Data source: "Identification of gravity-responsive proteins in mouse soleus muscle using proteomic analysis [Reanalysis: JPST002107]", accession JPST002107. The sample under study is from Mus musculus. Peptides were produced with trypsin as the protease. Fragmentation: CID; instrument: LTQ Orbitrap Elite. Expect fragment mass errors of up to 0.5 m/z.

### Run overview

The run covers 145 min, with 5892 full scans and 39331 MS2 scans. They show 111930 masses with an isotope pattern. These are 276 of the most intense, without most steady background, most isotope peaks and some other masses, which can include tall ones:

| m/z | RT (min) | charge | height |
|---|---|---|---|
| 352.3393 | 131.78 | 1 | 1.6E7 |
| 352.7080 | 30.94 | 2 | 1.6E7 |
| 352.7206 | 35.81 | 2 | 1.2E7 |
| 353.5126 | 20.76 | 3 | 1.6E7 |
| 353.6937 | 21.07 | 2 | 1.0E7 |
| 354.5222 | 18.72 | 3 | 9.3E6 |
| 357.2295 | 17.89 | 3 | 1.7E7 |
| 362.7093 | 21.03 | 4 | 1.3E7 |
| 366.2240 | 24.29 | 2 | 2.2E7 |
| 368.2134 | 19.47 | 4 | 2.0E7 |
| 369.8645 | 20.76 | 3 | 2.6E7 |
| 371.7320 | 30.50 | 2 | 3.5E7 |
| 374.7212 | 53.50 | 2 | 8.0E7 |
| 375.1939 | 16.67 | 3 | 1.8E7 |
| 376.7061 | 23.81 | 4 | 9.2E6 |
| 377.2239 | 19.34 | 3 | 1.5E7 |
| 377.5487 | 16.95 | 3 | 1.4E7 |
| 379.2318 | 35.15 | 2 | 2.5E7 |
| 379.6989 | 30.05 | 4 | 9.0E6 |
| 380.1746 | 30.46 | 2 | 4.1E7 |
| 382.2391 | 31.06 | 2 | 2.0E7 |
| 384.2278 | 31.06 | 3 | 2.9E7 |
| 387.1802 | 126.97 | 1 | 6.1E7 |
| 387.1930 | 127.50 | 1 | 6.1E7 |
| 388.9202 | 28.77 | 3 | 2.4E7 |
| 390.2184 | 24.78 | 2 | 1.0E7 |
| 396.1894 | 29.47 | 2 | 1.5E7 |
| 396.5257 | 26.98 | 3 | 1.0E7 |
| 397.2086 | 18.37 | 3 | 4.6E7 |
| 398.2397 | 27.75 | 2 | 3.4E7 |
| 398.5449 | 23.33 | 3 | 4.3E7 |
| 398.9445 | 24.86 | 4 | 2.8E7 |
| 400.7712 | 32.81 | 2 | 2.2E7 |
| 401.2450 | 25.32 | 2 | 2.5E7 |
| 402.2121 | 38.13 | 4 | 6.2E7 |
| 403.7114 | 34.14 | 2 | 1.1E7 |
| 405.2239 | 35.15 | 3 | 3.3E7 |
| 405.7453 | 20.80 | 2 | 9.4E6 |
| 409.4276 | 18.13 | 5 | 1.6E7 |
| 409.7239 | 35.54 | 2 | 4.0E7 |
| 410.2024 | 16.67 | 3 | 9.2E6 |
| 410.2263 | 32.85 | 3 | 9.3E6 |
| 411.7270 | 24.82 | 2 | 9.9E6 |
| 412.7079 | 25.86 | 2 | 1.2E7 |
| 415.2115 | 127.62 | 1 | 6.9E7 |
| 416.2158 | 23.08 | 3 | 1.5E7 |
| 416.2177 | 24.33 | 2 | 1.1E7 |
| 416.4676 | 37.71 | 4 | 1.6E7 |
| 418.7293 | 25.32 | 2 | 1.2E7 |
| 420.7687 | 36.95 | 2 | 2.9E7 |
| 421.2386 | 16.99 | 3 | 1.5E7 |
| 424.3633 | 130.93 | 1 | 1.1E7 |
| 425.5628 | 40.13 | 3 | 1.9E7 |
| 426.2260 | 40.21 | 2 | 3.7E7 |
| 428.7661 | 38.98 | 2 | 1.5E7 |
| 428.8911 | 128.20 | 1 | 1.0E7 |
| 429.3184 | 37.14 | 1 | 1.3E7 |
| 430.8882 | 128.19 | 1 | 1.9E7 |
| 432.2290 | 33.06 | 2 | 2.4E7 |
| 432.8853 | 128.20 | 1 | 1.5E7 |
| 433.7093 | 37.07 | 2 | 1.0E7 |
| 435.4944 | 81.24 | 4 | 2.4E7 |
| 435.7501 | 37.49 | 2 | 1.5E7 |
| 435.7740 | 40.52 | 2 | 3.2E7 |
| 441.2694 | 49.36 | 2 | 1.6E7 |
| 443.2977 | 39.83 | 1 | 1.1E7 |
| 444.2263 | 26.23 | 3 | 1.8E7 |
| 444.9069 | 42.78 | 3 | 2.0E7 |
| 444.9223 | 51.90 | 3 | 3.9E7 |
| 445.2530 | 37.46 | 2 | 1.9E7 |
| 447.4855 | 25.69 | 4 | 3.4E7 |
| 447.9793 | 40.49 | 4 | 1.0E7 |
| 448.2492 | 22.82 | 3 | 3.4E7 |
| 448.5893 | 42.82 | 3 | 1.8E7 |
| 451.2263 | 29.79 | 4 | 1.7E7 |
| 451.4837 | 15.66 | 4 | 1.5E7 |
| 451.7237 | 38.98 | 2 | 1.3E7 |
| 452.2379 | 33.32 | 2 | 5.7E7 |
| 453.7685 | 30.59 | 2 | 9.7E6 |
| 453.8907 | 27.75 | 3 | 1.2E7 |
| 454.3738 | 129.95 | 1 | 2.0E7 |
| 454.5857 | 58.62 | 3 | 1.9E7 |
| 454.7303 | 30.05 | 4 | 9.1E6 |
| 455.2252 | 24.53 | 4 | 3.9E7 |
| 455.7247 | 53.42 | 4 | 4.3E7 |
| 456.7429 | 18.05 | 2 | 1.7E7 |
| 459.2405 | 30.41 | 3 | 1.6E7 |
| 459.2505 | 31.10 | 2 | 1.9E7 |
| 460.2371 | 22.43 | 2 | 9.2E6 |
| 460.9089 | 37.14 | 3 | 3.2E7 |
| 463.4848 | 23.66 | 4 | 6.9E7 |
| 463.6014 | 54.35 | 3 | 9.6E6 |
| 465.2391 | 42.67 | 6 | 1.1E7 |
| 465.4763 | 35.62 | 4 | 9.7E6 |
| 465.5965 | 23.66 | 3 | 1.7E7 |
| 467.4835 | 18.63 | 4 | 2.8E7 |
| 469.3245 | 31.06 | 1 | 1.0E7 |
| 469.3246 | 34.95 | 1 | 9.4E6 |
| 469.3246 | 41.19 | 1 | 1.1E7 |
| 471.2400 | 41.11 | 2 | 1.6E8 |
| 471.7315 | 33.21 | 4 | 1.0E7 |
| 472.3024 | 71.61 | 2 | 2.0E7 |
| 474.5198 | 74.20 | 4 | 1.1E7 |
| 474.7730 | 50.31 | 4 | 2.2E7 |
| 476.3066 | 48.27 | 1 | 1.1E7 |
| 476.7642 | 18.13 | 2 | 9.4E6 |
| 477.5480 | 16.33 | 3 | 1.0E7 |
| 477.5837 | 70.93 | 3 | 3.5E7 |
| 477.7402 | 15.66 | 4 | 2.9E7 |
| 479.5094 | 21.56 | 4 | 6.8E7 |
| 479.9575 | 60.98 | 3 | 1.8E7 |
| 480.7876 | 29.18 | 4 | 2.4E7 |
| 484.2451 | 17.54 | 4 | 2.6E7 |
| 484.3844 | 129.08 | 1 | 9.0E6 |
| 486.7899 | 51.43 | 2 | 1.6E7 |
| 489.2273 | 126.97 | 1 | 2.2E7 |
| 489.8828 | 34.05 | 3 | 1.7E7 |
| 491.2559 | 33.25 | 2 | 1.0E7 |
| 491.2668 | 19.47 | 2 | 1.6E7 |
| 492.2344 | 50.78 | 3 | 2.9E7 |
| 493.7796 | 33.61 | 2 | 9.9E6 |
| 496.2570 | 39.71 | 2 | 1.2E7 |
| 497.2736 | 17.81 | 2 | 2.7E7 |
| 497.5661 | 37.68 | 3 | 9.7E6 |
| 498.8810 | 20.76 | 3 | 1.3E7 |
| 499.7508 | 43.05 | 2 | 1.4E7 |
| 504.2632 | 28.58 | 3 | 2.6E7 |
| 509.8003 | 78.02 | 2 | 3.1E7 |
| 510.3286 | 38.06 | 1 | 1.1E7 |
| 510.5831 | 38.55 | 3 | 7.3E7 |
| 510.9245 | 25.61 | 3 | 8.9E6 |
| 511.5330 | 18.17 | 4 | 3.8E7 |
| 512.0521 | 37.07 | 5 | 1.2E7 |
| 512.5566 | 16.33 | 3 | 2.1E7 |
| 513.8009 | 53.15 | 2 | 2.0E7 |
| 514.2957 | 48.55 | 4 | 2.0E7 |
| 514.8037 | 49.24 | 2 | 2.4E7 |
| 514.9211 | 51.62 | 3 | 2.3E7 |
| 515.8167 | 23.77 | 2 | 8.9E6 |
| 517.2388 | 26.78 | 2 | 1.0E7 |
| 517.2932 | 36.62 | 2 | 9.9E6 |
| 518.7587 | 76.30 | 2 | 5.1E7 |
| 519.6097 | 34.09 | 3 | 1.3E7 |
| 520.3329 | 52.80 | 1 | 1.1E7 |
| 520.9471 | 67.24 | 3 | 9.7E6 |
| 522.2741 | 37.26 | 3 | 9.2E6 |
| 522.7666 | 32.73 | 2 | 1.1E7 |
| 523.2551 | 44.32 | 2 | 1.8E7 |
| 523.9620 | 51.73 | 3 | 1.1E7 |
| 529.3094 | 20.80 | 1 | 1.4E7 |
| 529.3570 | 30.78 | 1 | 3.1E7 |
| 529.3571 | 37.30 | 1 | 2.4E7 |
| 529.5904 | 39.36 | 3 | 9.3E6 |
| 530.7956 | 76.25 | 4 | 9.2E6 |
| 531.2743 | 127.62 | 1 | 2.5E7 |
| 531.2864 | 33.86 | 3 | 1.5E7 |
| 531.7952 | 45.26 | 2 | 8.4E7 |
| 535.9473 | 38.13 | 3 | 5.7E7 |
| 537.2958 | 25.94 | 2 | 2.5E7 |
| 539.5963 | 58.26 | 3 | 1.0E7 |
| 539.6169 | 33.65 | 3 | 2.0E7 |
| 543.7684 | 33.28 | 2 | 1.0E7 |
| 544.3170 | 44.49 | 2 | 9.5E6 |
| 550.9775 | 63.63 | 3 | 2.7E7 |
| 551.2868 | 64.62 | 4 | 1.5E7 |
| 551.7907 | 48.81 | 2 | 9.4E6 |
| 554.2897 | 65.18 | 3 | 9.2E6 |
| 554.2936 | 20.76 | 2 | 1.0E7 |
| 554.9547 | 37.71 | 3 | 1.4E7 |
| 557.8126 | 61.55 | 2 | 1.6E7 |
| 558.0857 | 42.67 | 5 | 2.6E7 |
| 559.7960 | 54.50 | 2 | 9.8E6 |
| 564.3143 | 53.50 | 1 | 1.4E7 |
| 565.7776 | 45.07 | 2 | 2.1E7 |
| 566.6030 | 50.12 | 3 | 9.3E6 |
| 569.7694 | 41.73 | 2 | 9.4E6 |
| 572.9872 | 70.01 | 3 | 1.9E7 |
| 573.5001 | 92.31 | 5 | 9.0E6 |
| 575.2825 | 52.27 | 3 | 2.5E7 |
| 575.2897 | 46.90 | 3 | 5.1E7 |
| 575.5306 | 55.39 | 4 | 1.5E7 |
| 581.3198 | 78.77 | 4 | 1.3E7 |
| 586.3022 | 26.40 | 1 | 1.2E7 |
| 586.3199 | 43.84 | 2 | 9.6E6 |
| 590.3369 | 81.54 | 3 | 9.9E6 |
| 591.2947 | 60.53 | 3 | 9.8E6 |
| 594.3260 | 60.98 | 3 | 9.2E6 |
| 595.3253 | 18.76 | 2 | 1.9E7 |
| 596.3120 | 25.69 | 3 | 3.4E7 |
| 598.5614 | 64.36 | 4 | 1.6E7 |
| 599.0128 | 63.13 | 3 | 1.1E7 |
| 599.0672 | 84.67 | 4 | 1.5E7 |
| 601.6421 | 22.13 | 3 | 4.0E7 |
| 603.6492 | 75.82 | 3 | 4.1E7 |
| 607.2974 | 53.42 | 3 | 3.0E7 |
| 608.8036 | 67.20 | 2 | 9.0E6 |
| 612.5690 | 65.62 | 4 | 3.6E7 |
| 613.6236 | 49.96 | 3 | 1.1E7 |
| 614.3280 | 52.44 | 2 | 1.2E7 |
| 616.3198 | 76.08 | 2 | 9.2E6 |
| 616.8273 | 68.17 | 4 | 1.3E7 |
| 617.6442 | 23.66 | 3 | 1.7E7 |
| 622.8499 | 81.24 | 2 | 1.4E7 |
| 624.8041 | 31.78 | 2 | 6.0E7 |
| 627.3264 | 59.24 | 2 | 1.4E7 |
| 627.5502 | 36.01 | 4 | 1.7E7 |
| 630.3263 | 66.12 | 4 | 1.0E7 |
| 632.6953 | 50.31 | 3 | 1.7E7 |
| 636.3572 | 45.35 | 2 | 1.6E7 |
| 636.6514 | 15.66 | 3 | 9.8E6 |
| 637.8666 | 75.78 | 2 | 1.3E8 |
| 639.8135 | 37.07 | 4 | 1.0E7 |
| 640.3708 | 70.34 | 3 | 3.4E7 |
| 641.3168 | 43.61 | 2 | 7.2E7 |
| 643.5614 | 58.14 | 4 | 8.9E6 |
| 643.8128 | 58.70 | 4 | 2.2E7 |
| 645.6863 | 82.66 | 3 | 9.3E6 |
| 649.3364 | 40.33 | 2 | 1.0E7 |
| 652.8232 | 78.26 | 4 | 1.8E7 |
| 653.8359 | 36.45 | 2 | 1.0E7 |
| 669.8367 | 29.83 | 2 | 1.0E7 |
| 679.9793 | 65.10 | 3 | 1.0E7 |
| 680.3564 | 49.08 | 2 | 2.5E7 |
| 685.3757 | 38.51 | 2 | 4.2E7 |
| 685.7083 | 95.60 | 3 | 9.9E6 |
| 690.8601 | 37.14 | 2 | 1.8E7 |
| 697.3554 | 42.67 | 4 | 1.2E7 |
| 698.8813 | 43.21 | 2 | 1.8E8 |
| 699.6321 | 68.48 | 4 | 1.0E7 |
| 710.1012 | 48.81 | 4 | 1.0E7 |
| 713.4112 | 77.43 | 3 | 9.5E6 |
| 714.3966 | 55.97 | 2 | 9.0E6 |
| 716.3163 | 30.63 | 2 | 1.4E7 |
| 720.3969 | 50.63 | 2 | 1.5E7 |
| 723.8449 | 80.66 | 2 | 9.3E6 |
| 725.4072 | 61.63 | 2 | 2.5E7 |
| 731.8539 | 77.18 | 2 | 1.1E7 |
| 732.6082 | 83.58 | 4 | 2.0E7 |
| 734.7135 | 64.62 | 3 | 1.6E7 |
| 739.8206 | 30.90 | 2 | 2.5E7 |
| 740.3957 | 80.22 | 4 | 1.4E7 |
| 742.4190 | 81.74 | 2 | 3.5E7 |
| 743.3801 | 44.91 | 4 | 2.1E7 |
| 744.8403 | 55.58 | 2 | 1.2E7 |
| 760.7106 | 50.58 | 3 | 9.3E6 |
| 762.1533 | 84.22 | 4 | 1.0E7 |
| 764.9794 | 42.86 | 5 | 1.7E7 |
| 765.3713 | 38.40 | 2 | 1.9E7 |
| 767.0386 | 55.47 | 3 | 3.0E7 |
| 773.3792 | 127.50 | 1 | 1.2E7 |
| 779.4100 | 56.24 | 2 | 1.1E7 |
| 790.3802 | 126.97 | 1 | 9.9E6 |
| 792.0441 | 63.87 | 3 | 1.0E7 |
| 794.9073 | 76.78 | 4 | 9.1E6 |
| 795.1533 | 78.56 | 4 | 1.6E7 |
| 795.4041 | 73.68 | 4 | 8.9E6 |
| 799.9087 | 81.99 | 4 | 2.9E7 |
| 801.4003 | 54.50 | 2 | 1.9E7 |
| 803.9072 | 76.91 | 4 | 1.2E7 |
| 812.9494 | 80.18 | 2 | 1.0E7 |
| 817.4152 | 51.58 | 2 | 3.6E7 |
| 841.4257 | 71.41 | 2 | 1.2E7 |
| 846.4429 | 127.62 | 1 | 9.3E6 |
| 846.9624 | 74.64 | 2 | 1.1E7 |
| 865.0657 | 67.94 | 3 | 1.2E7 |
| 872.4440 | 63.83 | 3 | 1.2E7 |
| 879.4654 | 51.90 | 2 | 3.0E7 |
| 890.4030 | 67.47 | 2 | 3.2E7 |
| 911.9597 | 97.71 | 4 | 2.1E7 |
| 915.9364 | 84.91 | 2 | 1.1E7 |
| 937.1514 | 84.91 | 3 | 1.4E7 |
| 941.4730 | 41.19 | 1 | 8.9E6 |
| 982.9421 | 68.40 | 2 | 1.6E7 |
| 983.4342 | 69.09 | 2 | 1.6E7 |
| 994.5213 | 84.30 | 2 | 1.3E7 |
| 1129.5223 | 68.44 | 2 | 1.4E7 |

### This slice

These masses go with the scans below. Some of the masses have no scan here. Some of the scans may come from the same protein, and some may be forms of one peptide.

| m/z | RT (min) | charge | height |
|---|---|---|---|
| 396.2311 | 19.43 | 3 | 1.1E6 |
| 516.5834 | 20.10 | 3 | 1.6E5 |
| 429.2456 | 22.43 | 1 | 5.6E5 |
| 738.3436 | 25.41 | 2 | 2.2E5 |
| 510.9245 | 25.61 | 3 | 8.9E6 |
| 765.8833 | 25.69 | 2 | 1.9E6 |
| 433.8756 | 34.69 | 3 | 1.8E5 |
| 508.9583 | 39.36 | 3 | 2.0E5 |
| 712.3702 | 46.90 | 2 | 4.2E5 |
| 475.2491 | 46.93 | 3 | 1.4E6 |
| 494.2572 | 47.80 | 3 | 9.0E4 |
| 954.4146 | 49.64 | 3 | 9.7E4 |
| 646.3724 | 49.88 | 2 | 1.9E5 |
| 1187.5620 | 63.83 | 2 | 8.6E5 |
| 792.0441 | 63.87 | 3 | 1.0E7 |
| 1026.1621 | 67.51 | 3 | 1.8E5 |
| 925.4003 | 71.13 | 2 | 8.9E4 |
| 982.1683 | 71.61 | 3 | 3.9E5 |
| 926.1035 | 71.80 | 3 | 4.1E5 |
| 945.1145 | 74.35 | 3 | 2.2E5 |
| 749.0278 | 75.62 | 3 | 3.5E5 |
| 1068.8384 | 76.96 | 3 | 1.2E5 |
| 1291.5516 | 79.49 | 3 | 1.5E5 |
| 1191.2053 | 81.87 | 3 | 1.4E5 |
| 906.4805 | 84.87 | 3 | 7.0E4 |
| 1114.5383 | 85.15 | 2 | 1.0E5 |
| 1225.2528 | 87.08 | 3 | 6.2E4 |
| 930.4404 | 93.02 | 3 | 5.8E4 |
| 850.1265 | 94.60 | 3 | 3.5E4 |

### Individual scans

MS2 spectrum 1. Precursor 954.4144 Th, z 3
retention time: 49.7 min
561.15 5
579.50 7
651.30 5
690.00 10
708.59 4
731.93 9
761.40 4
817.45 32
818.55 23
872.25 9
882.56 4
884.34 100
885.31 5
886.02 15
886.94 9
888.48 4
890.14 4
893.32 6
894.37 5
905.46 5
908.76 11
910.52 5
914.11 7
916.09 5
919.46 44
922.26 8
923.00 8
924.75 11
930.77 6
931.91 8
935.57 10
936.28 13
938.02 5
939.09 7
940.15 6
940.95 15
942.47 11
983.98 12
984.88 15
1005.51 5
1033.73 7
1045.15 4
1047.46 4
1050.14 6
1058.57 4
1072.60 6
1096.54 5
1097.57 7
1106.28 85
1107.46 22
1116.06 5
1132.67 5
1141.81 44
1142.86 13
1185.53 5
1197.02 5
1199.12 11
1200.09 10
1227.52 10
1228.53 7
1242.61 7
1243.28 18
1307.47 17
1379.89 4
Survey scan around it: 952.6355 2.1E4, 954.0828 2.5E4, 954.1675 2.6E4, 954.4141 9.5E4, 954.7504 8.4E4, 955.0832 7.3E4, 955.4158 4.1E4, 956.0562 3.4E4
Putative peptide: SC(+57.02)ESDAPFPVHPGTPEC(+57.02)C(+57.02)TKEGLER with an M+1 precursor, probability 40%
From: Vitamin D-binding protein (Gc, P21614), if the peptide is right
Identified fragments: y19^2 at 1106.28, y20^2 at 1141.81, y14^2 at 817.45, y23^2 at 1307.47, y15^2 at 886.02, y17^2 at 983.98, y21^2 at 1199.12, y16^2 at 935.57, y11^2 at 690.00, b11 at 1227.52, b11 13C at 1228.53, y22^2 at 1242.61, b5-H2O at 561.15

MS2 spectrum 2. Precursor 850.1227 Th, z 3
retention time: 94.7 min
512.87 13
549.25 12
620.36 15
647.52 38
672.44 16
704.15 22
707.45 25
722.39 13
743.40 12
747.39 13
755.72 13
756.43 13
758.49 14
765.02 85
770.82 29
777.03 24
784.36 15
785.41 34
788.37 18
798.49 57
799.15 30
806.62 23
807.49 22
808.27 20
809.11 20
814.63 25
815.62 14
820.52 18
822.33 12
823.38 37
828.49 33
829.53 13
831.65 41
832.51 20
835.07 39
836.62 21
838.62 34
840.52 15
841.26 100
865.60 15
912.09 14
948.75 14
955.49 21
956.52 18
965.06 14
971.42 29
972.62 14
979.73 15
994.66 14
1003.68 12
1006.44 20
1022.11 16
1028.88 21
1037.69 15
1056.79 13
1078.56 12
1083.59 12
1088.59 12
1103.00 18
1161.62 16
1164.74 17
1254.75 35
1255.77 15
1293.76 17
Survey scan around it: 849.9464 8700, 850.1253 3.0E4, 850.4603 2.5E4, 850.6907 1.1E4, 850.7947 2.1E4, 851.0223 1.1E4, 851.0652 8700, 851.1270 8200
Putative peptide: LLEGEESRIN(+0.98)LPIQTFSALNFR, probability 15% or LLEGEESRINLPIQTFSALNFR with an M+1 precursor, probability 15% or LLEGEESR(+0.98)INLPIQTFSALNFR, probability 5%
From: Desmin (Des, P31001), if the peptide is right
Identified fragments for the leading candidate: y11^2 at 647.52, y6 at 707.45, y12^2 at 704.15, y8 at 955.49, y11 at 1293.76, y20^2 at 1161.62, y5 at 620.36, b7 at 758.49, b17^2 at 965.06, y9 at 1083.59, y4 at 549.25

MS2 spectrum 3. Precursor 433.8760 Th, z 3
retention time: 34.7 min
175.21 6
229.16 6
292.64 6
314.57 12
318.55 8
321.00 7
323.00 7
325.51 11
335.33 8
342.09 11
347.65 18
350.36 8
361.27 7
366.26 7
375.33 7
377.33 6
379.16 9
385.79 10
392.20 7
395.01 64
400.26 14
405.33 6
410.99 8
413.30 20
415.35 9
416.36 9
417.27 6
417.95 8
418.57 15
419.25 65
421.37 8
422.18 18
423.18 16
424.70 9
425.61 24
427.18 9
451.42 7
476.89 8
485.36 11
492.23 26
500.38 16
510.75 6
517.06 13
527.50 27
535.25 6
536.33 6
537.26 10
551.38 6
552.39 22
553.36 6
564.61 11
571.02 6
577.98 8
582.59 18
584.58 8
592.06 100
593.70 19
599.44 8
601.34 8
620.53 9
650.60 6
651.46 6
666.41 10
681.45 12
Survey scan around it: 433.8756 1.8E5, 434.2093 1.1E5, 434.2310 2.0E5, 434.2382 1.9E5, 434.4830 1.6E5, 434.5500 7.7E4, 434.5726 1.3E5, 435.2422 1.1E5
Putative peptide: (+57.02)-HKDYPFHAEV, probability 60% or H(+57.02)KDYPFHAEV, probability 20% or HK(+57.02)DYPFHAEV, probability 10%
The doubt is over which residue is modified.
From: Aldo-keto reductase family 1 member B1 (Akr1b1, P45376)
Identified fragments for the leading candidate: b9^2 at 592.06, b9^3 at 395.01, b8^2 at 527.50, b4 at 601.34, y2-H2O at 229.16

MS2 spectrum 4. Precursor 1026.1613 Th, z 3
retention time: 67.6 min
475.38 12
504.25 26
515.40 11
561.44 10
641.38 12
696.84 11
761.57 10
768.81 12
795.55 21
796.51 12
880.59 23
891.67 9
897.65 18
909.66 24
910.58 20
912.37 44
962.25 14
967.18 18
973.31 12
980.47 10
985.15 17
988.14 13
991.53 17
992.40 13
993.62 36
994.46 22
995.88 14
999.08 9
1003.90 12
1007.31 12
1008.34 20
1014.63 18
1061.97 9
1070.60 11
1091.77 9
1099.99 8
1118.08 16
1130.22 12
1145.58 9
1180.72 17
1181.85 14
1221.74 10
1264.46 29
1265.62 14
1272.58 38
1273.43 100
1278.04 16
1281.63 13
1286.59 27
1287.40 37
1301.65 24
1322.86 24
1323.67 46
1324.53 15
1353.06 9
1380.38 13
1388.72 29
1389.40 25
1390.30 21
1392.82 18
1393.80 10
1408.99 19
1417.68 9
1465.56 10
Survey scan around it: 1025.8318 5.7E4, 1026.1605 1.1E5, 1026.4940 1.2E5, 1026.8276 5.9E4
Putative peptide: none found

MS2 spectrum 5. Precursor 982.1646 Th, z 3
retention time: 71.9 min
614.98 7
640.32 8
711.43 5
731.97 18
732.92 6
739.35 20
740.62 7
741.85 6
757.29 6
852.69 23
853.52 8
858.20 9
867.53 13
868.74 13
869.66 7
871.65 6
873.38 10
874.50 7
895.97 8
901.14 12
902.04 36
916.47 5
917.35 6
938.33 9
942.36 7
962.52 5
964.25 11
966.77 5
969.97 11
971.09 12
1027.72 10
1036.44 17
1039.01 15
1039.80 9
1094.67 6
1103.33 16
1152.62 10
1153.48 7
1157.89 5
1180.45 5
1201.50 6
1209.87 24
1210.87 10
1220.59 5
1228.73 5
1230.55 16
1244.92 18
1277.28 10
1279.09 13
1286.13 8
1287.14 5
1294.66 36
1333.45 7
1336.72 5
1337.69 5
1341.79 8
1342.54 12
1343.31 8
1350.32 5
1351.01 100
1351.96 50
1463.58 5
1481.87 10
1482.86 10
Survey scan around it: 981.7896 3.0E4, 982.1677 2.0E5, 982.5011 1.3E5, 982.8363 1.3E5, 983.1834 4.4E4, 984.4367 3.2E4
Putative peptide: LQFHN(+0.98)VKPEC(+57.02)LDAYNKIC(+57.02)QEVLPK, probability 65% or LQ(+0.98)FHNVKPEC(+57.02)LDAYNKIC(+57.02)QEVLPK, probability 15%
The doubt is over which residue is modified.
From: Protein NipSnap homolog 2 (Nipsnap2, O55126), if the peptide is right
Identified fragments for the leading candidate: b22^2 at 1351.01, y22^3 at 902.04, b21^2 at 1294.66, y12^2 at 731.97, b20^2 at 1244.92, b17^2 at 1036.44, y18^2 at 1103.33, y17^2 at 1039.01, y21^2 at 1279.09, b16-H2O^2 at 971.09, b17-H2O^2 at 1027.72, b12 at 1482.86, y7 at 873.38, y19^2 at 1152.62, y10^2 at 614.98, y7 13C at 874.50, y10 at 1228.73

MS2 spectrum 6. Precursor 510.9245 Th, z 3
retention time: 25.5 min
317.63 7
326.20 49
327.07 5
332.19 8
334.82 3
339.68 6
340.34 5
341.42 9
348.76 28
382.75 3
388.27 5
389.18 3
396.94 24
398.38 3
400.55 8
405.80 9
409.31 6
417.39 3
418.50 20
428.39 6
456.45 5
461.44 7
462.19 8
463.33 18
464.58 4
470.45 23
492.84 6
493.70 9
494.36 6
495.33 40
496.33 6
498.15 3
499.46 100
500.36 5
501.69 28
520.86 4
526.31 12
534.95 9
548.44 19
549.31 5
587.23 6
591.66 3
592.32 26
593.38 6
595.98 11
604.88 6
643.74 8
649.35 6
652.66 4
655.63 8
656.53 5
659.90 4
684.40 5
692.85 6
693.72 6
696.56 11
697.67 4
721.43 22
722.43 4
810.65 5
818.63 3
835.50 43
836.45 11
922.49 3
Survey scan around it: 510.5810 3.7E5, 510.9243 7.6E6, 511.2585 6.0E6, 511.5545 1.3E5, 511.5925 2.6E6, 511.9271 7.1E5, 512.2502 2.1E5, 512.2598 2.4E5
Putative peptide: KVLGNPSNEEMNAK, probability 99%
From: Myosin light chain 1/3, skeletal muscle isoform (Myl1, P05977)
Identified fragments: y7 at 835.50, b5-NH3 at 495.33, b7^2 at 348.76, y5 at 592.32, b8-H2O^2 at 396.94, b9^2 at 470.45, y6 at 721.43, y7^2 at 418.50, y4 at 463.33, y7 13C at 836.45, b7 at 696.56, y11^2 at 595.98, b10^2 at 534.95, b8^2 at 405.80, b3 at 341.42, y3 at 332.19, b5-NH3 13C at 496.33, y5 13C at 593.38, b8 at 810.65, y6 13C at 722.43, b7 13C at 697.67, y8 at 922.49, b4 at 398.38

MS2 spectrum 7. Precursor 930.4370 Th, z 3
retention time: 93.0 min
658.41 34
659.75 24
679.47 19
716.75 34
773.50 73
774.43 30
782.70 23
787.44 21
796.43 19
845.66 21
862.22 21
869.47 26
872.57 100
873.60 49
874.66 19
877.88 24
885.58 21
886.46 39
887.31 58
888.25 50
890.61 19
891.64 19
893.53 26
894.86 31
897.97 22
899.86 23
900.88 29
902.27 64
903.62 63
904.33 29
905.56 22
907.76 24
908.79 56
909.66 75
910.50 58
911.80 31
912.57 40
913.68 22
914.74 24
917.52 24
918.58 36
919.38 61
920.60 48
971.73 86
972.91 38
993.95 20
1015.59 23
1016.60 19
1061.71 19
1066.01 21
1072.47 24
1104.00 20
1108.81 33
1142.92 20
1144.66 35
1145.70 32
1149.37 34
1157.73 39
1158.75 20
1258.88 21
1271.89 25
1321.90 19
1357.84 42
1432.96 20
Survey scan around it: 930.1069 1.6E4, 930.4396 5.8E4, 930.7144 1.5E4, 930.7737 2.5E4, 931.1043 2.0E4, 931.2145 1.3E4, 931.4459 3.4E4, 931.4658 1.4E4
Putative peptide: SRLEVSDDLENVC(+57.02)NWVVDTC(+57.02)LHK with an M+1 precursor, probability 55% or SRLEVSDDLENVC(+57.02)N(+0.98)WVVDTC(+57.02)LHK, probability 30%
Either deamidation, or the instrument picked a heavier isotope.
From: Protein phosphatase 1B (Ppm1b, P36993)
Identified fragments for the leading candidate: y7 at 872.57, y8 at 971.73, b15^2 at 909.66, y6 at 773.50, y7 13C at 873.60, b12 at 1357.84, y9 at 1157.73, y8 13C at 972.91, b10 at 1144.66, y11^2 at 716.75, y5 at 658.41, b10 13C at 1145.70, y6 13C at 774.43, b9 at 1015.59, b18^2 at 1066.01, b7 at 787.44, y9 13C at 1158.75, b22^2 at 1321.90, b12^2 at 679.47

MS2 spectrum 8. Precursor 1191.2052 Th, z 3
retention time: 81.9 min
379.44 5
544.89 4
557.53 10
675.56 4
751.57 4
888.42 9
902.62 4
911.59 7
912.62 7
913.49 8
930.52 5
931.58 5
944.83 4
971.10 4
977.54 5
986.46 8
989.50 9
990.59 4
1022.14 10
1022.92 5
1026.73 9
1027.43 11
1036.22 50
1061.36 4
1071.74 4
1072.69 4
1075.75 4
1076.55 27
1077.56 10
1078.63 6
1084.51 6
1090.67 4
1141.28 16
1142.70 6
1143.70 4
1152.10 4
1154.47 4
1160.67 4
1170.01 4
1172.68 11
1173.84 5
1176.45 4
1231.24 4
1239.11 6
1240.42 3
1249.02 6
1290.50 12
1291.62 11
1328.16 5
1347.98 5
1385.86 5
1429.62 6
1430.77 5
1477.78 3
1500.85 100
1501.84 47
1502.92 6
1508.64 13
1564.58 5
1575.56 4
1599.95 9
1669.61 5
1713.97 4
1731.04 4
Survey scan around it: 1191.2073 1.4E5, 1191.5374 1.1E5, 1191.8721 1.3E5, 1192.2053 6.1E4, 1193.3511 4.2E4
Putative peptide: KFC(+57.02)ASGPYGGEDC(+57.02)PQWMVPITISTSEDPNQAK with an M+1 precursor, probability 90%
From: Puromycin-sensitive aminopeptidase (Npepps, Q11011)
Identified fragments: y14 at 1500.85, b18^2 at 1036.22, y14 13C at 1501.84, y10 at 1076.55, b20^2 at 1141.28, b14-H2O at 1508.64, y12 at 1290.50, y11-NH3 at 1172.68, y10 13C at 1077.56, y5 at 557.53, y8 at 888.42, y9 at 989.50, y15 at 1599.95, b17^2 at 986.46, b8 at 911.59, b22-H2O^2 at 1239.11, b13 at 1429.62, y20-H2O^2 at 1142.70, b19^2 at 1084.51, b13 13C at 1430.77, b17-H2O^2 at 977.54, y11-NH3 13C at 1173.84, y19^2 at 1071.74, y16 at 1731.04, y9 13C at 990.59, b11 at 1154.47

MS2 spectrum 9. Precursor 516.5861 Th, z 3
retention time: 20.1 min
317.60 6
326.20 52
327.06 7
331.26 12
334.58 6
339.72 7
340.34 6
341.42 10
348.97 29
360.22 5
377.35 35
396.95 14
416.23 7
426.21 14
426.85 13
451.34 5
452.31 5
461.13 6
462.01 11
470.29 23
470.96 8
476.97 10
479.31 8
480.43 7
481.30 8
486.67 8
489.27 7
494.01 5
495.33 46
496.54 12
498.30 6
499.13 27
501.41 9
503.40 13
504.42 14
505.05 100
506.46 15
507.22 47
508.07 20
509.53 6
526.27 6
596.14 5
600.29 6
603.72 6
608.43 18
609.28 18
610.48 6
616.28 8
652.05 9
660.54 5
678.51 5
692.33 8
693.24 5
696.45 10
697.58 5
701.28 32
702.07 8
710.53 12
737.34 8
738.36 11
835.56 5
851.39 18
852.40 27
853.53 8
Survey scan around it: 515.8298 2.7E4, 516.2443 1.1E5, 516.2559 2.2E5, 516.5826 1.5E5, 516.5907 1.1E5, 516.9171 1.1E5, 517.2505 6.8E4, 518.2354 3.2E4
Against scan 6, the neutral mass is about 16.98 Da heavier. Recurring here: that scan's b3, b7 and b7^2. Moved by the same mass, divided by the ion's charge: that scan's y7 to 852.40, y7^2 to 426.85.
Putative peptide: KVLGNPSN(+0.98)EEM(+15.99)NAK, probability 50% or KVLGNPSNEEM(+15.99)N(+0.98)AK, probability 20% or KVLGNPSNEEM(+15.99)NAK with an M+1 precursor, probability 10% or KVLGN(+0.98)PSNEEM(+15.99)NAK, probability 10%
From: Myosin light chain 1/3, skeletal muscle isoform (Myl1, P05977)
Identified fragments for the leading candidate: b5-NH3 at 495.33, b13^2 at 701.28, b7^2 at 348.97, y7 at 852.40, y8^2 at 470.29, b6 or b11^2 at 609.28, y5 at 608.43, y7^2 at 426.85, y13^2 at 710.53, b7 at 696.45, b3 at 341.42, y4 at 479.31, b9^2 at 470.96, y6 at 737.34, y7 13C at 853.53, b7 13C at 697.58

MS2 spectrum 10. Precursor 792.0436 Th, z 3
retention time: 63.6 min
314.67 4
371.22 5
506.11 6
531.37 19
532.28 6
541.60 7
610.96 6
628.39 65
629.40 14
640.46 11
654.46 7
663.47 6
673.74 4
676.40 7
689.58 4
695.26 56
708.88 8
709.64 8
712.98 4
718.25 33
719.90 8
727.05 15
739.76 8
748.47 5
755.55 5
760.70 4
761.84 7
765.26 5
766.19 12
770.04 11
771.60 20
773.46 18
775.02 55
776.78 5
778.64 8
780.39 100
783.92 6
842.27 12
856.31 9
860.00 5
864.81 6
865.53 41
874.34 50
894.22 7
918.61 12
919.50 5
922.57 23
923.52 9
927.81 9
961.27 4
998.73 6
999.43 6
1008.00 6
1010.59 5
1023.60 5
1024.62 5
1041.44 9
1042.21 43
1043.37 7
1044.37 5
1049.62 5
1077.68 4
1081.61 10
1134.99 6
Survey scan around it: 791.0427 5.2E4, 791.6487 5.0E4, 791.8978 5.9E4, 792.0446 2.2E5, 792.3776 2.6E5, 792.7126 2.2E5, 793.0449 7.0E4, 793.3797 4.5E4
Putative peptide: KDLYANNVMSGGTTMYPGIADR, probability 90%
From: Actin, alpha skeletal muscle (Acta1, P68134)
Identified fragments: y6 at 628.39, b16^2 at 874.34, y8 at 922.57, y5 at 531.37, y7-H2O at 773.46, b14^2 at 727.05, y6 13C at 629.40, b8 at 918.61, y18^2 at 927.81, y8 13C at 923.52, y15^2 at 778.64, b13^2 at 676.40, y13^2 at 663.47, y5 13C at 532.28, b9 at 1049.62, y9 at 1023.60, b8 13C at 919.50

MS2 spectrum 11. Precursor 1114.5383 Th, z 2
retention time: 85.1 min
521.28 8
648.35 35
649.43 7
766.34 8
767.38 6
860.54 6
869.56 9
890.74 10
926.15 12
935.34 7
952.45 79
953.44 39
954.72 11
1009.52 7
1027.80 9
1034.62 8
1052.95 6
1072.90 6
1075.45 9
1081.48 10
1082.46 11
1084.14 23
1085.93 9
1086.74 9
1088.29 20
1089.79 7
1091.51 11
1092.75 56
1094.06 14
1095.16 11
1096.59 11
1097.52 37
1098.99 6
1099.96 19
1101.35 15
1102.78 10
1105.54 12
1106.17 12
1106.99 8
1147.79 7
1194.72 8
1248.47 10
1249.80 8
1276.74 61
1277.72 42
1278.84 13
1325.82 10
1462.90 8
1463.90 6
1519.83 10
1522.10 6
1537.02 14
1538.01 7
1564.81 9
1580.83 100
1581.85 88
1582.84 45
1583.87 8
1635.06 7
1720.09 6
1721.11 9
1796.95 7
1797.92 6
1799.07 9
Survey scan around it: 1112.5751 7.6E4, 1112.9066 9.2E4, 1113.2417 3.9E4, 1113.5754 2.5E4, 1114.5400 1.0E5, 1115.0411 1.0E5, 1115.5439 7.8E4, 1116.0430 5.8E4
Putative peptide: SYQLRPGTMIEWGNYWAR, probability 99%
From: Protein NipSnap homolog 2 (Nipsnap2, O55126)
Identified fragments: y13 at 1580.83, y13 13C at 1581.85, y7 at 952.45, b11 at 1276.74, b11 13C at 1277.72, y7 13C at 953.44, b5 at 648.35, precursor-H2O^2 at 1105.54, y10 at 1325.82, b13 at 1519.83, y8 at 1081.48, b17^2 at 1027.80, y6 at 766.34, y9 at 1194.72, b9 at 1034.62, b12 at 1462.90, b15 at 1796.95, b10 at 1147.79, y7-NH3 at 935.34, b5 13C at 649.43, b12 13C at 1463.90, b15 13C at 1797.92

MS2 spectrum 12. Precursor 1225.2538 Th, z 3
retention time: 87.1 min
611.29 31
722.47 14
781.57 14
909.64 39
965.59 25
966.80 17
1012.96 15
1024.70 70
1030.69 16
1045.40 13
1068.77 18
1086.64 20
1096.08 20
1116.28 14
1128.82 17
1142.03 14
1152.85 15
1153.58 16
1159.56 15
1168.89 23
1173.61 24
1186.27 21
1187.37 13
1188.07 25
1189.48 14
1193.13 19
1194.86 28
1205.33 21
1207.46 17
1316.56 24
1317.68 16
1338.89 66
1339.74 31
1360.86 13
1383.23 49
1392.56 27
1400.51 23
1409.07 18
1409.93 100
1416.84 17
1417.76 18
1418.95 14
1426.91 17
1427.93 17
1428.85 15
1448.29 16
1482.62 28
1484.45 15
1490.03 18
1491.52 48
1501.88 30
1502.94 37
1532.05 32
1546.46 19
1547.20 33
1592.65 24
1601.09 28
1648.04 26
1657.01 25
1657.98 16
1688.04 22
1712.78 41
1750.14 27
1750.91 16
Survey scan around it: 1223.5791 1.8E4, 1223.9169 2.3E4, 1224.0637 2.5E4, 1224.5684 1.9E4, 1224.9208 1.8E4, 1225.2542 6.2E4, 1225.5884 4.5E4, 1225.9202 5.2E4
Putative peptide: IHEGKQYPC(+57.02)TLVGTWNTWYGEQ(+0.98)DQAVHLWR, probability 60% or IHEGKQYPC(+57.02)TLVGTWN(+0.98)TWYGEQDQAVHLWR, probability 25%
The doubt is over which residue is modified.
From: Protein NipSnap homolog 2 (Nipsnap2, O55126)
Identified fragments for the leading candidate: y23^2 at 1409.93, y8 at 1024.70, b23^2 at 1383.23, y24^2 at 1491.52, y28^2 at 1712.78, y7 at 909.64, y12 at 1502.94, b26^2 at 1532.05, y4 at 611.29, b27^2 at 1601.09, y27^2 at 1648.04, y17^2 at 1096.08, b18^2 at 1086.64, b12 at 1426.91, b12 13C at 1427.93, y9 at 1153.58, y6 at 781.57

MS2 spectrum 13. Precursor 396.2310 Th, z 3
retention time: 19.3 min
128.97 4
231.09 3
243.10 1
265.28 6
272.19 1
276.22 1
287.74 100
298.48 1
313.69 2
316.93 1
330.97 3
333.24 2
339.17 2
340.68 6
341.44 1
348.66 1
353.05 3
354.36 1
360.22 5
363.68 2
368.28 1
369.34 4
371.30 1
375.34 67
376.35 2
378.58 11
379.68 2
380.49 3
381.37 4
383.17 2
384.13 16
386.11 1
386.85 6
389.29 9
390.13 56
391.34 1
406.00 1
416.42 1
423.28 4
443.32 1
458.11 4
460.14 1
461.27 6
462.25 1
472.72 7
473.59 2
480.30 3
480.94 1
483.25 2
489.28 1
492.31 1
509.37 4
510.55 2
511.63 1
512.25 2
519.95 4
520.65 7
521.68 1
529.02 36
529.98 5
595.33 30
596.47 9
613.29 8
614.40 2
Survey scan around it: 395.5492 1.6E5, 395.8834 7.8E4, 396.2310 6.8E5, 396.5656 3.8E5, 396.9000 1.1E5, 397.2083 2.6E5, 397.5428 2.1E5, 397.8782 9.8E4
Putative peptide: EIVRDIK(+57.02)EK, probability 60% or EIVRDIKE(+57.02)K, probability 15%
The doubt is over which residue is modified.
From: Actin, alpha skeletal muscle (Acta1, P68134) (or a close relative), if the peptide is right
Identified fragments for the leading candidate: y4^2 at 287.74, precursor-H2O^3 at 390.13, y8^2 at 529.02, b5-H2O at 595.33, b5-H2O 13C at 596.47, b5 at 613.29, y3 at 461.27, y6^2 at 423.28, b4-H2O at 480.30, b5 13C at 614.40, y3 13C at 462.25

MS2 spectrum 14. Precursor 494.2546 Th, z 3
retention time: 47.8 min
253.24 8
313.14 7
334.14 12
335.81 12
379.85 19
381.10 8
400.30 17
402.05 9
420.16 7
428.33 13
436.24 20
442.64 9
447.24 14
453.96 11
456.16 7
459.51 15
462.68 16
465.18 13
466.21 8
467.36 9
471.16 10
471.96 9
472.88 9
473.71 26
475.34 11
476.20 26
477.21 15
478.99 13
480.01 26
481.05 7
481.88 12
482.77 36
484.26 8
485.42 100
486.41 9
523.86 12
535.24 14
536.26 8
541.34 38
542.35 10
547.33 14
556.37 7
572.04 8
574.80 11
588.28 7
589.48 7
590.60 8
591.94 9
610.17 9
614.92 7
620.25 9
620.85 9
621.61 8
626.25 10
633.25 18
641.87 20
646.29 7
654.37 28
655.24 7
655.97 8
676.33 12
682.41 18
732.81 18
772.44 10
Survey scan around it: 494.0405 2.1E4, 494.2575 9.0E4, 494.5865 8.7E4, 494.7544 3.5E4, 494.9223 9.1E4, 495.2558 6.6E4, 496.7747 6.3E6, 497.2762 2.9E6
Putative peptide: (+57.02)-LKENQEFVNFR, probability 30%
From: Protein NipSnap homolog 2 (Nipsnap2, O55126), if the peptide is right
Identified fragments: b7^2 at 473.71, y3 at 436.24, y5 at 682.41, b6^2 or a3 at 400.30, y4 at 535.24, b3 at 428.33, b5^2 at 335.81, y9^2 at 591.94, y10^2 at 655.97

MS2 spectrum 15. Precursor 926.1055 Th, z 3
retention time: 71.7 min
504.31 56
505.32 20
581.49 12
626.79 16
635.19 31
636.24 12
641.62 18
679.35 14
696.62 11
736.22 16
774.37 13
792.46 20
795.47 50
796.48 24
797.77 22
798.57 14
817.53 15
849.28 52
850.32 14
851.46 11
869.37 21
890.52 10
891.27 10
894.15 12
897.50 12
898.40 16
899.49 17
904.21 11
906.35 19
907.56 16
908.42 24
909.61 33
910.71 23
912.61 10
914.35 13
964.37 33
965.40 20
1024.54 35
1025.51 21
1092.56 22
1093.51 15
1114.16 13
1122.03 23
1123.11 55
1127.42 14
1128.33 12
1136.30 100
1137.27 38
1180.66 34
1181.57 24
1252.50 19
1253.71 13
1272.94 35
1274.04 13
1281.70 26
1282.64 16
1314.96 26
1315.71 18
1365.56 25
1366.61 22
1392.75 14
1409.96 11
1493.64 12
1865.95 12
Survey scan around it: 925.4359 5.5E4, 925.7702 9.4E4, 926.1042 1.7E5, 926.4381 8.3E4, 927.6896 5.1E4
Putative peptide: MTPSGYTLDQC(+57.02)IQTGVDNPGHPFIK, probability 99%
From: Creatine kinase S-type, mitochondrial (Ckmt2, Q6P8J7)
Identified fragments: y4 at 504.31, y7 at 795.47, y9 at 1024.54, y23^2 at 1272.94, y11 at 1180.66, y8 at 909.61, y12 at 1281.70, y11 13C at 1181.57, y7 13C at 796.48, y8 13C at 910.71, y9 13C at 1025.51, y4 13C at 505.32, y16^2 at 906.35, y12^2 at 641.62, b24^2 at 1315.71, y12 13C at 1282.64, y13-NH3 at 1392.75

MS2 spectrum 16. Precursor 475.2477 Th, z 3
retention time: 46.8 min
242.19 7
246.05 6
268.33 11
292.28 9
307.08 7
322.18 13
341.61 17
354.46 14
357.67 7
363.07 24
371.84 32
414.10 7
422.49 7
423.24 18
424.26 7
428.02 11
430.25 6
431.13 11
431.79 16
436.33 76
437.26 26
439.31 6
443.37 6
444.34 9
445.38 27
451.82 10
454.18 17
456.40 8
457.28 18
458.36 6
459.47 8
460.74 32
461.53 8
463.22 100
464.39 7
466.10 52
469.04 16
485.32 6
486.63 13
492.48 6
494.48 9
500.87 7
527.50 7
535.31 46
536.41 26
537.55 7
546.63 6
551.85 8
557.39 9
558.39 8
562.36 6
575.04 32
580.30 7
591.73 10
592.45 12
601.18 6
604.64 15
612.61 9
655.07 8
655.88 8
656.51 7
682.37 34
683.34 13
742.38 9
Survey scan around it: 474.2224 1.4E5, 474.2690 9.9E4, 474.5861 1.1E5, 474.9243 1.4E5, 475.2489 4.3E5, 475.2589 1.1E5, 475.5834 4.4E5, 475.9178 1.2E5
Putative peptide: LKENQEFVNFR, probability 99%
From: Protein NipSnap homolog 2 (Nipsnap2, O55126)
Identified fragments: y3 at 436.33, y4 at 535.31, y5 at 682.37, b6^2 at 371.84, b7^2 at 445.38, y3 13C at 437.26, y5^2 at 341.61, y2 at 322.18, y5 13C at 683.34, y4^2 at 268.33, y9^2 at 591.73, b6 at 742.38, b9^2 at 551.85, b2 at 242.19, y8^2 at 527.50, b4 at 485.32

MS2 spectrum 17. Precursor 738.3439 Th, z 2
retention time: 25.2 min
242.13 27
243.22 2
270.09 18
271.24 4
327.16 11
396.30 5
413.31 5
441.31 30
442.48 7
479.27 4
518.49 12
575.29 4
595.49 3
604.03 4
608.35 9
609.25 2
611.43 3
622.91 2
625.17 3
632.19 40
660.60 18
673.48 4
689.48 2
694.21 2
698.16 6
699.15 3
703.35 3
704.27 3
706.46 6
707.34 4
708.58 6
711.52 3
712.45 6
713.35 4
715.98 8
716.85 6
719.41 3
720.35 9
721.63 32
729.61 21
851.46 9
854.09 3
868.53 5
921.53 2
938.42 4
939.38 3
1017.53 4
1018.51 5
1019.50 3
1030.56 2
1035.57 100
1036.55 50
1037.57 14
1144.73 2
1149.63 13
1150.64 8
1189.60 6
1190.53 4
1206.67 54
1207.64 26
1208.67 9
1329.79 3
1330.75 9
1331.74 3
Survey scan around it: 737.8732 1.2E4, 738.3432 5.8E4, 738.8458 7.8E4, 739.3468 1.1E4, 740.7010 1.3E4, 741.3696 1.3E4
Putative peptide: (+57.02)-VLGNPSNEEM(+15.99)NAK, probability 85%
From: Myosin light chain 1/3, skeletal muscle isoform (Myl1, P05977)
Identified fragments: y9 at 1035.57, y11 at 1206.67, y9 13C at 1036.55, b7-H2O at 721.63, b4 at 441.31, a2 at 242.13, y11 13C at 1207.64, precursor-H2O^2 at 729.61, b2 at 270.09, y12^2 at 660.60, y10 at 1149.63, y9^2 at 518.49, b3 at 327.16, y6-NH3 at 720.35, y7 at 851.46, y5 at 608.35, y10 13C at 1150.64, b4 13C at 442.48, y11-NH3 at 1189.60, a4 at 413.31, b8 at 868.53, y9-NH3 at 1018.51, y9-H2O at 1017.53, y4 at 479.27, y10^2 at 575.29, y11^2 at 604.03, y11-NH3 13C at 1190.53, y8 at 938.42, b12 at 1329.79, y9-NH3 13C at 1019.50, y6-H2O at 719.41, a7 at 711.52, y8 13C at 939.38, y5 13C at 609.25, y8-NH3 at 921.53, b10 at 1144.73

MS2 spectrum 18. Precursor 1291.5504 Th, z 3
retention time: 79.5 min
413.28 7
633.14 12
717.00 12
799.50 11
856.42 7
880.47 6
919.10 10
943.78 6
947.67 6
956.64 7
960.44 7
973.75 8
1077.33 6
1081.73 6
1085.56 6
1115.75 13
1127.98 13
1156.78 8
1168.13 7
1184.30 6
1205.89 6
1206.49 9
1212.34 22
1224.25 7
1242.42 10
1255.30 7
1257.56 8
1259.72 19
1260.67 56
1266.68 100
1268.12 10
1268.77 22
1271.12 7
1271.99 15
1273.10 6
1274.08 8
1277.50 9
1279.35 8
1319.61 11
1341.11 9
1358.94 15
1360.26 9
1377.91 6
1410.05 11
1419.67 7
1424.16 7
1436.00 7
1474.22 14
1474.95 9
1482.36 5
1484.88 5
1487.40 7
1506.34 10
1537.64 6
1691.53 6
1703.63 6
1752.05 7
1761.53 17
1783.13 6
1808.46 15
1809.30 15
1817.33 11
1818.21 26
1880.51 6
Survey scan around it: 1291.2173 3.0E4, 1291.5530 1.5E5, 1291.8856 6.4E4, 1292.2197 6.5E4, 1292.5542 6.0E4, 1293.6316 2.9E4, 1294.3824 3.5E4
Putative peptide: GFGSFRFPSGNQGGAGPSQGSGGGTGGSVYTEDNDDDLYG with an M+1 precursor, probability 25% or GFGSFRFPSGN(+0.98)QGGAGPSQGSGGGTGGSVYTEDNDDDLYG, probability 15% or GFGSFRFPSGNQ(+0.98)GGAGPSQGSGGGTGGSVYTEDNDDDLYG, probability 10% or GFGSFRFPSGNQGGAGPSQ(+0.98)GSGGGTGGSVYTEDNDDDLYG, probability 5%
From: Transitional endoplasmic reticulum ATPase (Vcp, Q01853), if the peptide is right
Identified fragments for the leading candidate: b30^2 at 1358.94, b38-H2O^2 at 1808.46, b38^2 at 1817.33, b7 at 799.50, y11 at 1319.61, b29-H2O^2 at 1268.12, b19^2 at 919.10, b29^2 at 1277.50, b27^2 at 1184.30, b20^2 at 947.67

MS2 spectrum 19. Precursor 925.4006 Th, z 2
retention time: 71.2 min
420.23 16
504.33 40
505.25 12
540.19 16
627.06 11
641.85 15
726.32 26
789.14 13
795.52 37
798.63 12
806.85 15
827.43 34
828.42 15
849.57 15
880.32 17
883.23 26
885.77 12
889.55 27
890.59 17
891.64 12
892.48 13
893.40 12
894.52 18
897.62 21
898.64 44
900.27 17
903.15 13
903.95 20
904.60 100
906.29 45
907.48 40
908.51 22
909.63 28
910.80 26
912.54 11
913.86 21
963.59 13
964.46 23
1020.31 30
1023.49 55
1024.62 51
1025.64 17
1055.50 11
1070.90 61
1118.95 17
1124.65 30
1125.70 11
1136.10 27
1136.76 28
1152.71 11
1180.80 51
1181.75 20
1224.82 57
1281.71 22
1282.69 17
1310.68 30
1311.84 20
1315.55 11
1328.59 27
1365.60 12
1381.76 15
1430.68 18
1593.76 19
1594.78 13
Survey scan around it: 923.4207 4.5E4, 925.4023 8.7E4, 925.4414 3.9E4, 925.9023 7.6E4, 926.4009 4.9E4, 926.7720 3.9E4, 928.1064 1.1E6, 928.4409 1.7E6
Putative peptide: (+57.02)-AKYPDYEVTWADDGY, probability 65% or AK(+57.02)YPDYEVTWADDGY, probability 10%
The doubt is over which residue is modified.
From: 14 kDa phosphohistidine phosphatase (Phpt1, Q9DAK9), if the peptide is right
Identified fragments for the leading candidate: b8 at 1023.49, b6 at 795.52, y7 at 827.43, b9 at 1124.65, b10 at 1310.68, y6 at 726.32, b10 13C at 1311.84, y13 at 1593.76, y12 at 1430.68, y5 at 540.19, b3 at 420.23, b11 at 1381.76, y7 13C at 828.42, b9 13C at 1125.70, y9 at 1055.50, y11-H2O at 1315.55

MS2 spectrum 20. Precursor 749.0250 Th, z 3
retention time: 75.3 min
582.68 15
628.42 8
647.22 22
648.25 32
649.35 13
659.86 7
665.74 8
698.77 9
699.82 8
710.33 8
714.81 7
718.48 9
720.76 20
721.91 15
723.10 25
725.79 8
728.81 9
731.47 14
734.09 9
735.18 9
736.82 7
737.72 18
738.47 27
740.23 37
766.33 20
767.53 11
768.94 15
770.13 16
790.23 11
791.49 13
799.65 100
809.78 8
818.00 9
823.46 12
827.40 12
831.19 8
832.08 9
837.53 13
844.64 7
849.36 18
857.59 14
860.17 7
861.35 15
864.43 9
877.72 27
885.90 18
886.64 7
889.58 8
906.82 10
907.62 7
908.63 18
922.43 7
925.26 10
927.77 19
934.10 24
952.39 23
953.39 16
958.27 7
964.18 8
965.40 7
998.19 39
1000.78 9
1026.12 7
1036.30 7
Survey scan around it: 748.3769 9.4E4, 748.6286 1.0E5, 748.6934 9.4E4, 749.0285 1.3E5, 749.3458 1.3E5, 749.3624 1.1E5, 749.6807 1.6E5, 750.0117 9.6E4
Putative peptide: SYQLRPGTM(+15.99)IEWGN(+0.98)YWAR, probability 40% or SYQ(+0.98)LRPGTM(+15.99)IEWGNYWAR, probability 20%
The doubt is over which residue is modified.
From: Protein NipSnap homolog 2 (Nipsnap2, O55126), if the peptide is right
Identified fragments for the leading candidate: y13^2 at 799.65, y16^2 at 998.19, b12^2 at 740.23, b5 at 648.25, y14^2 at 877.72, y15^2 at 934.10, b5 13C at 649.35, b16^2 at 1000.78, y5 at 710.33

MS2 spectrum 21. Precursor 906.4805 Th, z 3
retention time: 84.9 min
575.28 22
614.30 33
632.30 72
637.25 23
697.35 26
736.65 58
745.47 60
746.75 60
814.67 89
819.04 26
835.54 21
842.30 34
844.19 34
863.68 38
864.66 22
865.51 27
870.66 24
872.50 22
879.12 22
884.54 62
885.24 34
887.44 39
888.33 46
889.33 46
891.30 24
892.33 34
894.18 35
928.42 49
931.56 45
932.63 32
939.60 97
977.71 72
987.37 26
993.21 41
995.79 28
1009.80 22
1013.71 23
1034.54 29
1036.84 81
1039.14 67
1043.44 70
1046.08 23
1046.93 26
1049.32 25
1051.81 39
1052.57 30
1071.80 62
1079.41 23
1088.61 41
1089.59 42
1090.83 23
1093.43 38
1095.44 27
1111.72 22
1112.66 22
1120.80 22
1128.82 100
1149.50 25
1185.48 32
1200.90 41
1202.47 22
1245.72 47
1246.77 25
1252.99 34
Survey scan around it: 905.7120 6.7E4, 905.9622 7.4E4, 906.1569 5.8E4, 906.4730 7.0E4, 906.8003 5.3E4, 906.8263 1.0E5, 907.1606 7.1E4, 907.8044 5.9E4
Putative peptide: VLTFALSEEVRPQ(+0.98)DTVSVIGGVAGGSK, probability 70% or VLTFALSEEVRPQDTVSVIGGVAGGSK with an M+1 precursor, probability 10%
Either deamidation, or the instrument picked a heavier isotope.
From: Puromycin-sensitive aminopeptidase (Npepps, Q11011), if the peptide is right
Identified fragments for the leading candidate: y8 at 632.30, y9 at 745.47, b13^2 at 736.65, b11 at 1245.72, y11 at 931.56, b10 at 1089.59, b16^2 at 894.18, y11 13C at 932.63, b19-H2O^2 at 1034.54, b18^2 at 987.37, y7 at 575.28, b15-H2O^2 at 835.54

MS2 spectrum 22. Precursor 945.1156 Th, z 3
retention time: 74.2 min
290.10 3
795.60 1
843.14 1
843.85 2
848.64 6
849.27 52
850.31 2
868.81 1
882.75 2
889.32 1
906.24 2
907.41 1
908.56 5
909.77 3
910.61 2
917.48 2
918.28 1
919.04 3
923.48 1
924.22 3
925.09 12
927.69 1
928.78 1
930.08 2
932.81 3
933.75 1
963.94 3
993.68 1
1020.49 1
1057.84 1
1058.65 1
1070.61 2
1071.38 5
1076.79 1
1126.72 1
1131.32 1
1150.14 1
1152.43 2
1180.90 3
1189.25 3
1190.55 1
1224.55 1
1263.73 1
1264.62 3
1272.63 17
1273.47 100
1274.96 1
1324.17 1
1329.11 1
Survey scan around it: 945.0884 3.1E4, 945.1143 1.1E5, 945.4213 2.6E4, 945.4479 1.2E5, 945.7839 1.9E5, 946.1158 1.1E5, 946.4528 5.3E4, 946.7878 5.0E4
Putative peptide: (+57.02)-MTPSGYTLDQC(+57.02)IQTGVDNPGHPFIK, probability 30% or M(+57.02)TPSGYTLDQC(+57.02)IQTGVDNPGHPFIK, probability 5%
The doubt is over which residue is modified.
From: Creatine kinase S-type, mitochondrial (Ckmt2, Q6P8J7), if the peptide is right
Identified fragments for the leading candidate: y23^2 at 1272.63, b8 at 908.56, b2 at 290.10, y17^2 at 963.94, y24^3 at 882.75

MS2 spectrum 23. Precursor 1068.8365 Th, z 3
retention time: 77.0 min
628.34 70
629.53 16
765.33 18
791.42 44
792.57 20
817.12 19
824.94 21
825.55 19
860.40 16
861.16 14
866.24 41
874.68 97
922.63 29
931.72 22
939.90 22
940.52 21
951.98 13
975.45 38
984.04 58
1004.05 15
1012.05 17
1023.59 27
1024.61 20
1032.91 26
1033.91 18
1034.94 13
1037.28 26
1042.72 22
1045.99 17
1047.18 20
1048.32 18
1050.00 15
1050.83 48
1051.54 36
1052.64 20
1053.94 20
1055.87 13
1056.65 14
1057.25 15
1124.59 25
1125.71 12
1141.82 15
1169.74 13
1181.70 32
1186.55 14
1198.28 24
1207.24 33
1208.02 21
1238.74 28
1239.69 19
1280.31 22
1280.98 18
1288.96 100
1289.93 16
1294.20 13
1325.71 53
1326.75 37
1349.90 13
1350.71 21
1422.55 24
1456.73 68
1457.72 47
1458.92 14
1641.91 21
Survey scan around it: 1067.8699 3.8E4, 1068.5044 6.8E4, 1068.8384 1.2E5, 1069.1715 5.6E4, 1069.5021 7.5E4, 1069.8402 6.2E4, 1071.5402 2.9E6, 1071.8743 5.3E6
Putative peptide: C(+57.02)DIDIRK(+58.01)DLYANNVMSGGTTMYPGIADR, probability 35%
From: Actin, alpha skeletal muscle (Acta1, P68134), if the peptide is right
Identified fragments: b22^2 at 1288.96, y6 at 628.34, y14 at 1456.73, b16^2 at 984.04, y13 at 1325.71, y14 13C at 1457.72, y7 at 791.42, b14-H2O^2 at 866.24, y13 13C at 1326.75, y11 at 1181.70, y8 at 922.63, y12 at 1238.74, y9 at 1023.59, y10 at 1124.59, b22-H2O^2 at 1280.31, b15^2 at 940.52, b10 at 1350.71, y9 13C at 1024.61, y7 13C at 792.57, y12 13C at 1239.69, b13^2 at 825.55, y6 13C at 629.53, y20-H2O^2 at 1057.25, b8-H2O at 1056.65, b9-H2O at 1169.74, y10 13C at 1125.71

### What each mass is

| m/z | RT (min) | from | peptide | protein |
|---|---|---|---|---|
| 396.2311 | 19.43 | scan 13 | EIVRDIK(+57.02)EK (uncertain) | Acta1 (or a close relative), if the peptide is right |
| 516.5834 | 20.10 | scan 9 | KVLGNPSN(+0.98)EEM(+15.99)NAK (modification uncertain) | Myl1 |
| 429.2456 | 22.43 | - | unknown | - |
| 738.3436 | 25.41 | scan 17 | (+57.02)-VLGNPSNEEM(+15.99)NAK | Myl1 |
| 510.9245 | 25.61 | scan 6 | KVLGNPSNEEMNAK | Myl1 |
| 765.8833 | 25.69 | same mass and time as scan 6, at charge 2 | KVLGNPSNEEMNAK | Myl1 |
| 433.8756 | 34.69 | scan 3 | (+57.02)-HKDYPFHAEV (site uncertain) | Akr1b1 |
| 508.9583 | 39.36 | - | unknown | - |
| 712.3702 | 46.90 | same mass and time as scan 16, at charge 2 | LKENQEFVNFR | Nipsnap2 |
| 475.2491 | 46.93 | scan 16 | LKENQEFVNFR | Nipsnap2 |
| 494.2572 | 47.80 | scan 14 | (+57.02)-LKENQEFVNFR (only a guess) | Nipsnap2, if the peptide is right |
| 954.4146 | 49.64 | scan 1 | SC(+57.02)ESDAPFPVHPGTPEC(+57.02)C(+57.02)TKEGLER with an M+1 precursor (only a guess) | Gc, if the peptide is right |
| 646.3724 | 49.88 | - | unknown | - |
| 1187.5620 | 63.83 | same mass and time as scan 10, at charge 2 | KDLYANNVMSGGTTMYPGIADR | Acta1 |
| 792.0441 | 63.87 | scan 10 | KDLYANNVMSGGTTMYPGIADR | Acta1 |
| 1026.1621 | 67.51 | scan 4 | unknown | - |
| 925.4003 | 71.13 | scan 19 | (+57.02)-AKYPDYEVTWADDGY (uncertain) | Phpt1, if the peptide is right |
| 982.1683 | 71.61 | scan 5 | LQFHN(+0.98)VKPEC(+57.02)LDAYNKIC(+57.02)QEVLPK (uncertain) | Nipsnap2, if the peptide is right |
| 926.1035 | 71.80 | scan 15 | MTPSGYTLDQC(+57.02)IQTGVDNPGHPFIK | Ckmt2 |
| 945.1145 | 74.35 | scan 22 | (+57.02)-MTPSGYTLDQC(+57.02)IQTGVDNPGHPFIK (only a guess) | Ckmt2, if the peptide is right |
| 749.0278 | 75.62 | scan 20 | SYQLRPGTM(+15.99)IEWGN(+0.98)YWAR (only a guess) | Nipsnap2, if the peptide is right |
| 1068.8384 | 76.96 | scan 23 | C(+57.02)DIDIRK(+58.01)DLYANNVMSGGTTMYPGIADR (only a guess) | Acta1, if the peptide is right |
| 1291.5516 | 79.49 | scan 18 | GFGSFRFPSGNQGGAGPSQGSGGGTGGSVYTEDNDDDLYG with an M+1 precursor (only a guess) | Vcp, if the peptide is right |
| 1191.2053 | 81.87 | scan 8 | KFC(+57.02)ASGPYGGEDC(+57.02)PQWMVPITISTSEDPNQAK with an M+1 precursor | Npepps |
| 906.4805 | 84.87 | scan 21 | VLTFALSEEVRPQ(+0.98)DTVSVIGGVAGGSK (uncertain) | Npepps, if the peptide is right |
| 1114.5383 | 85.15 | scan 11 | SYQLRPGTMIEWGNYWAR | Nipsnap2 |
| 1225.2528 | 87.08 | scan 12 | IHEGKQYPC(+57.02)TLVGTWNTWYGEQ(+0.98)DQAVHLWR (site uncertain) | Nipsnap2 |
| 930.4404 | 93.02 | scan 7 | SRLEVSDDLENVC(+57.02)NWVVDTC(+57.02)LHK with an M+1 precursor (uncertain) | Ppm1b |
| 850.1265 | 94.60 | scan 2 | LLEGEESRIN(+0.98)LPIQTFSALNFR (only a guess) | Des, if the peptide is right |

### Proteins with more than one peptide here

- Scans 6, 9 and 17: 2 peptides of Myosin light chain 1/3, skeletal muscle isoform (Myl1, P05977). These scans cover residues 87-100 of its 188 residues.
- Scans 11, 12 and 16: 3 peptides of Protein NipSnap homolog 2 (Nipsnap2, O55126). These scans cover residues 95-124, 139-149 and 186-203 of its 281 residues. Scans 5, 14 and 20 may belong here too.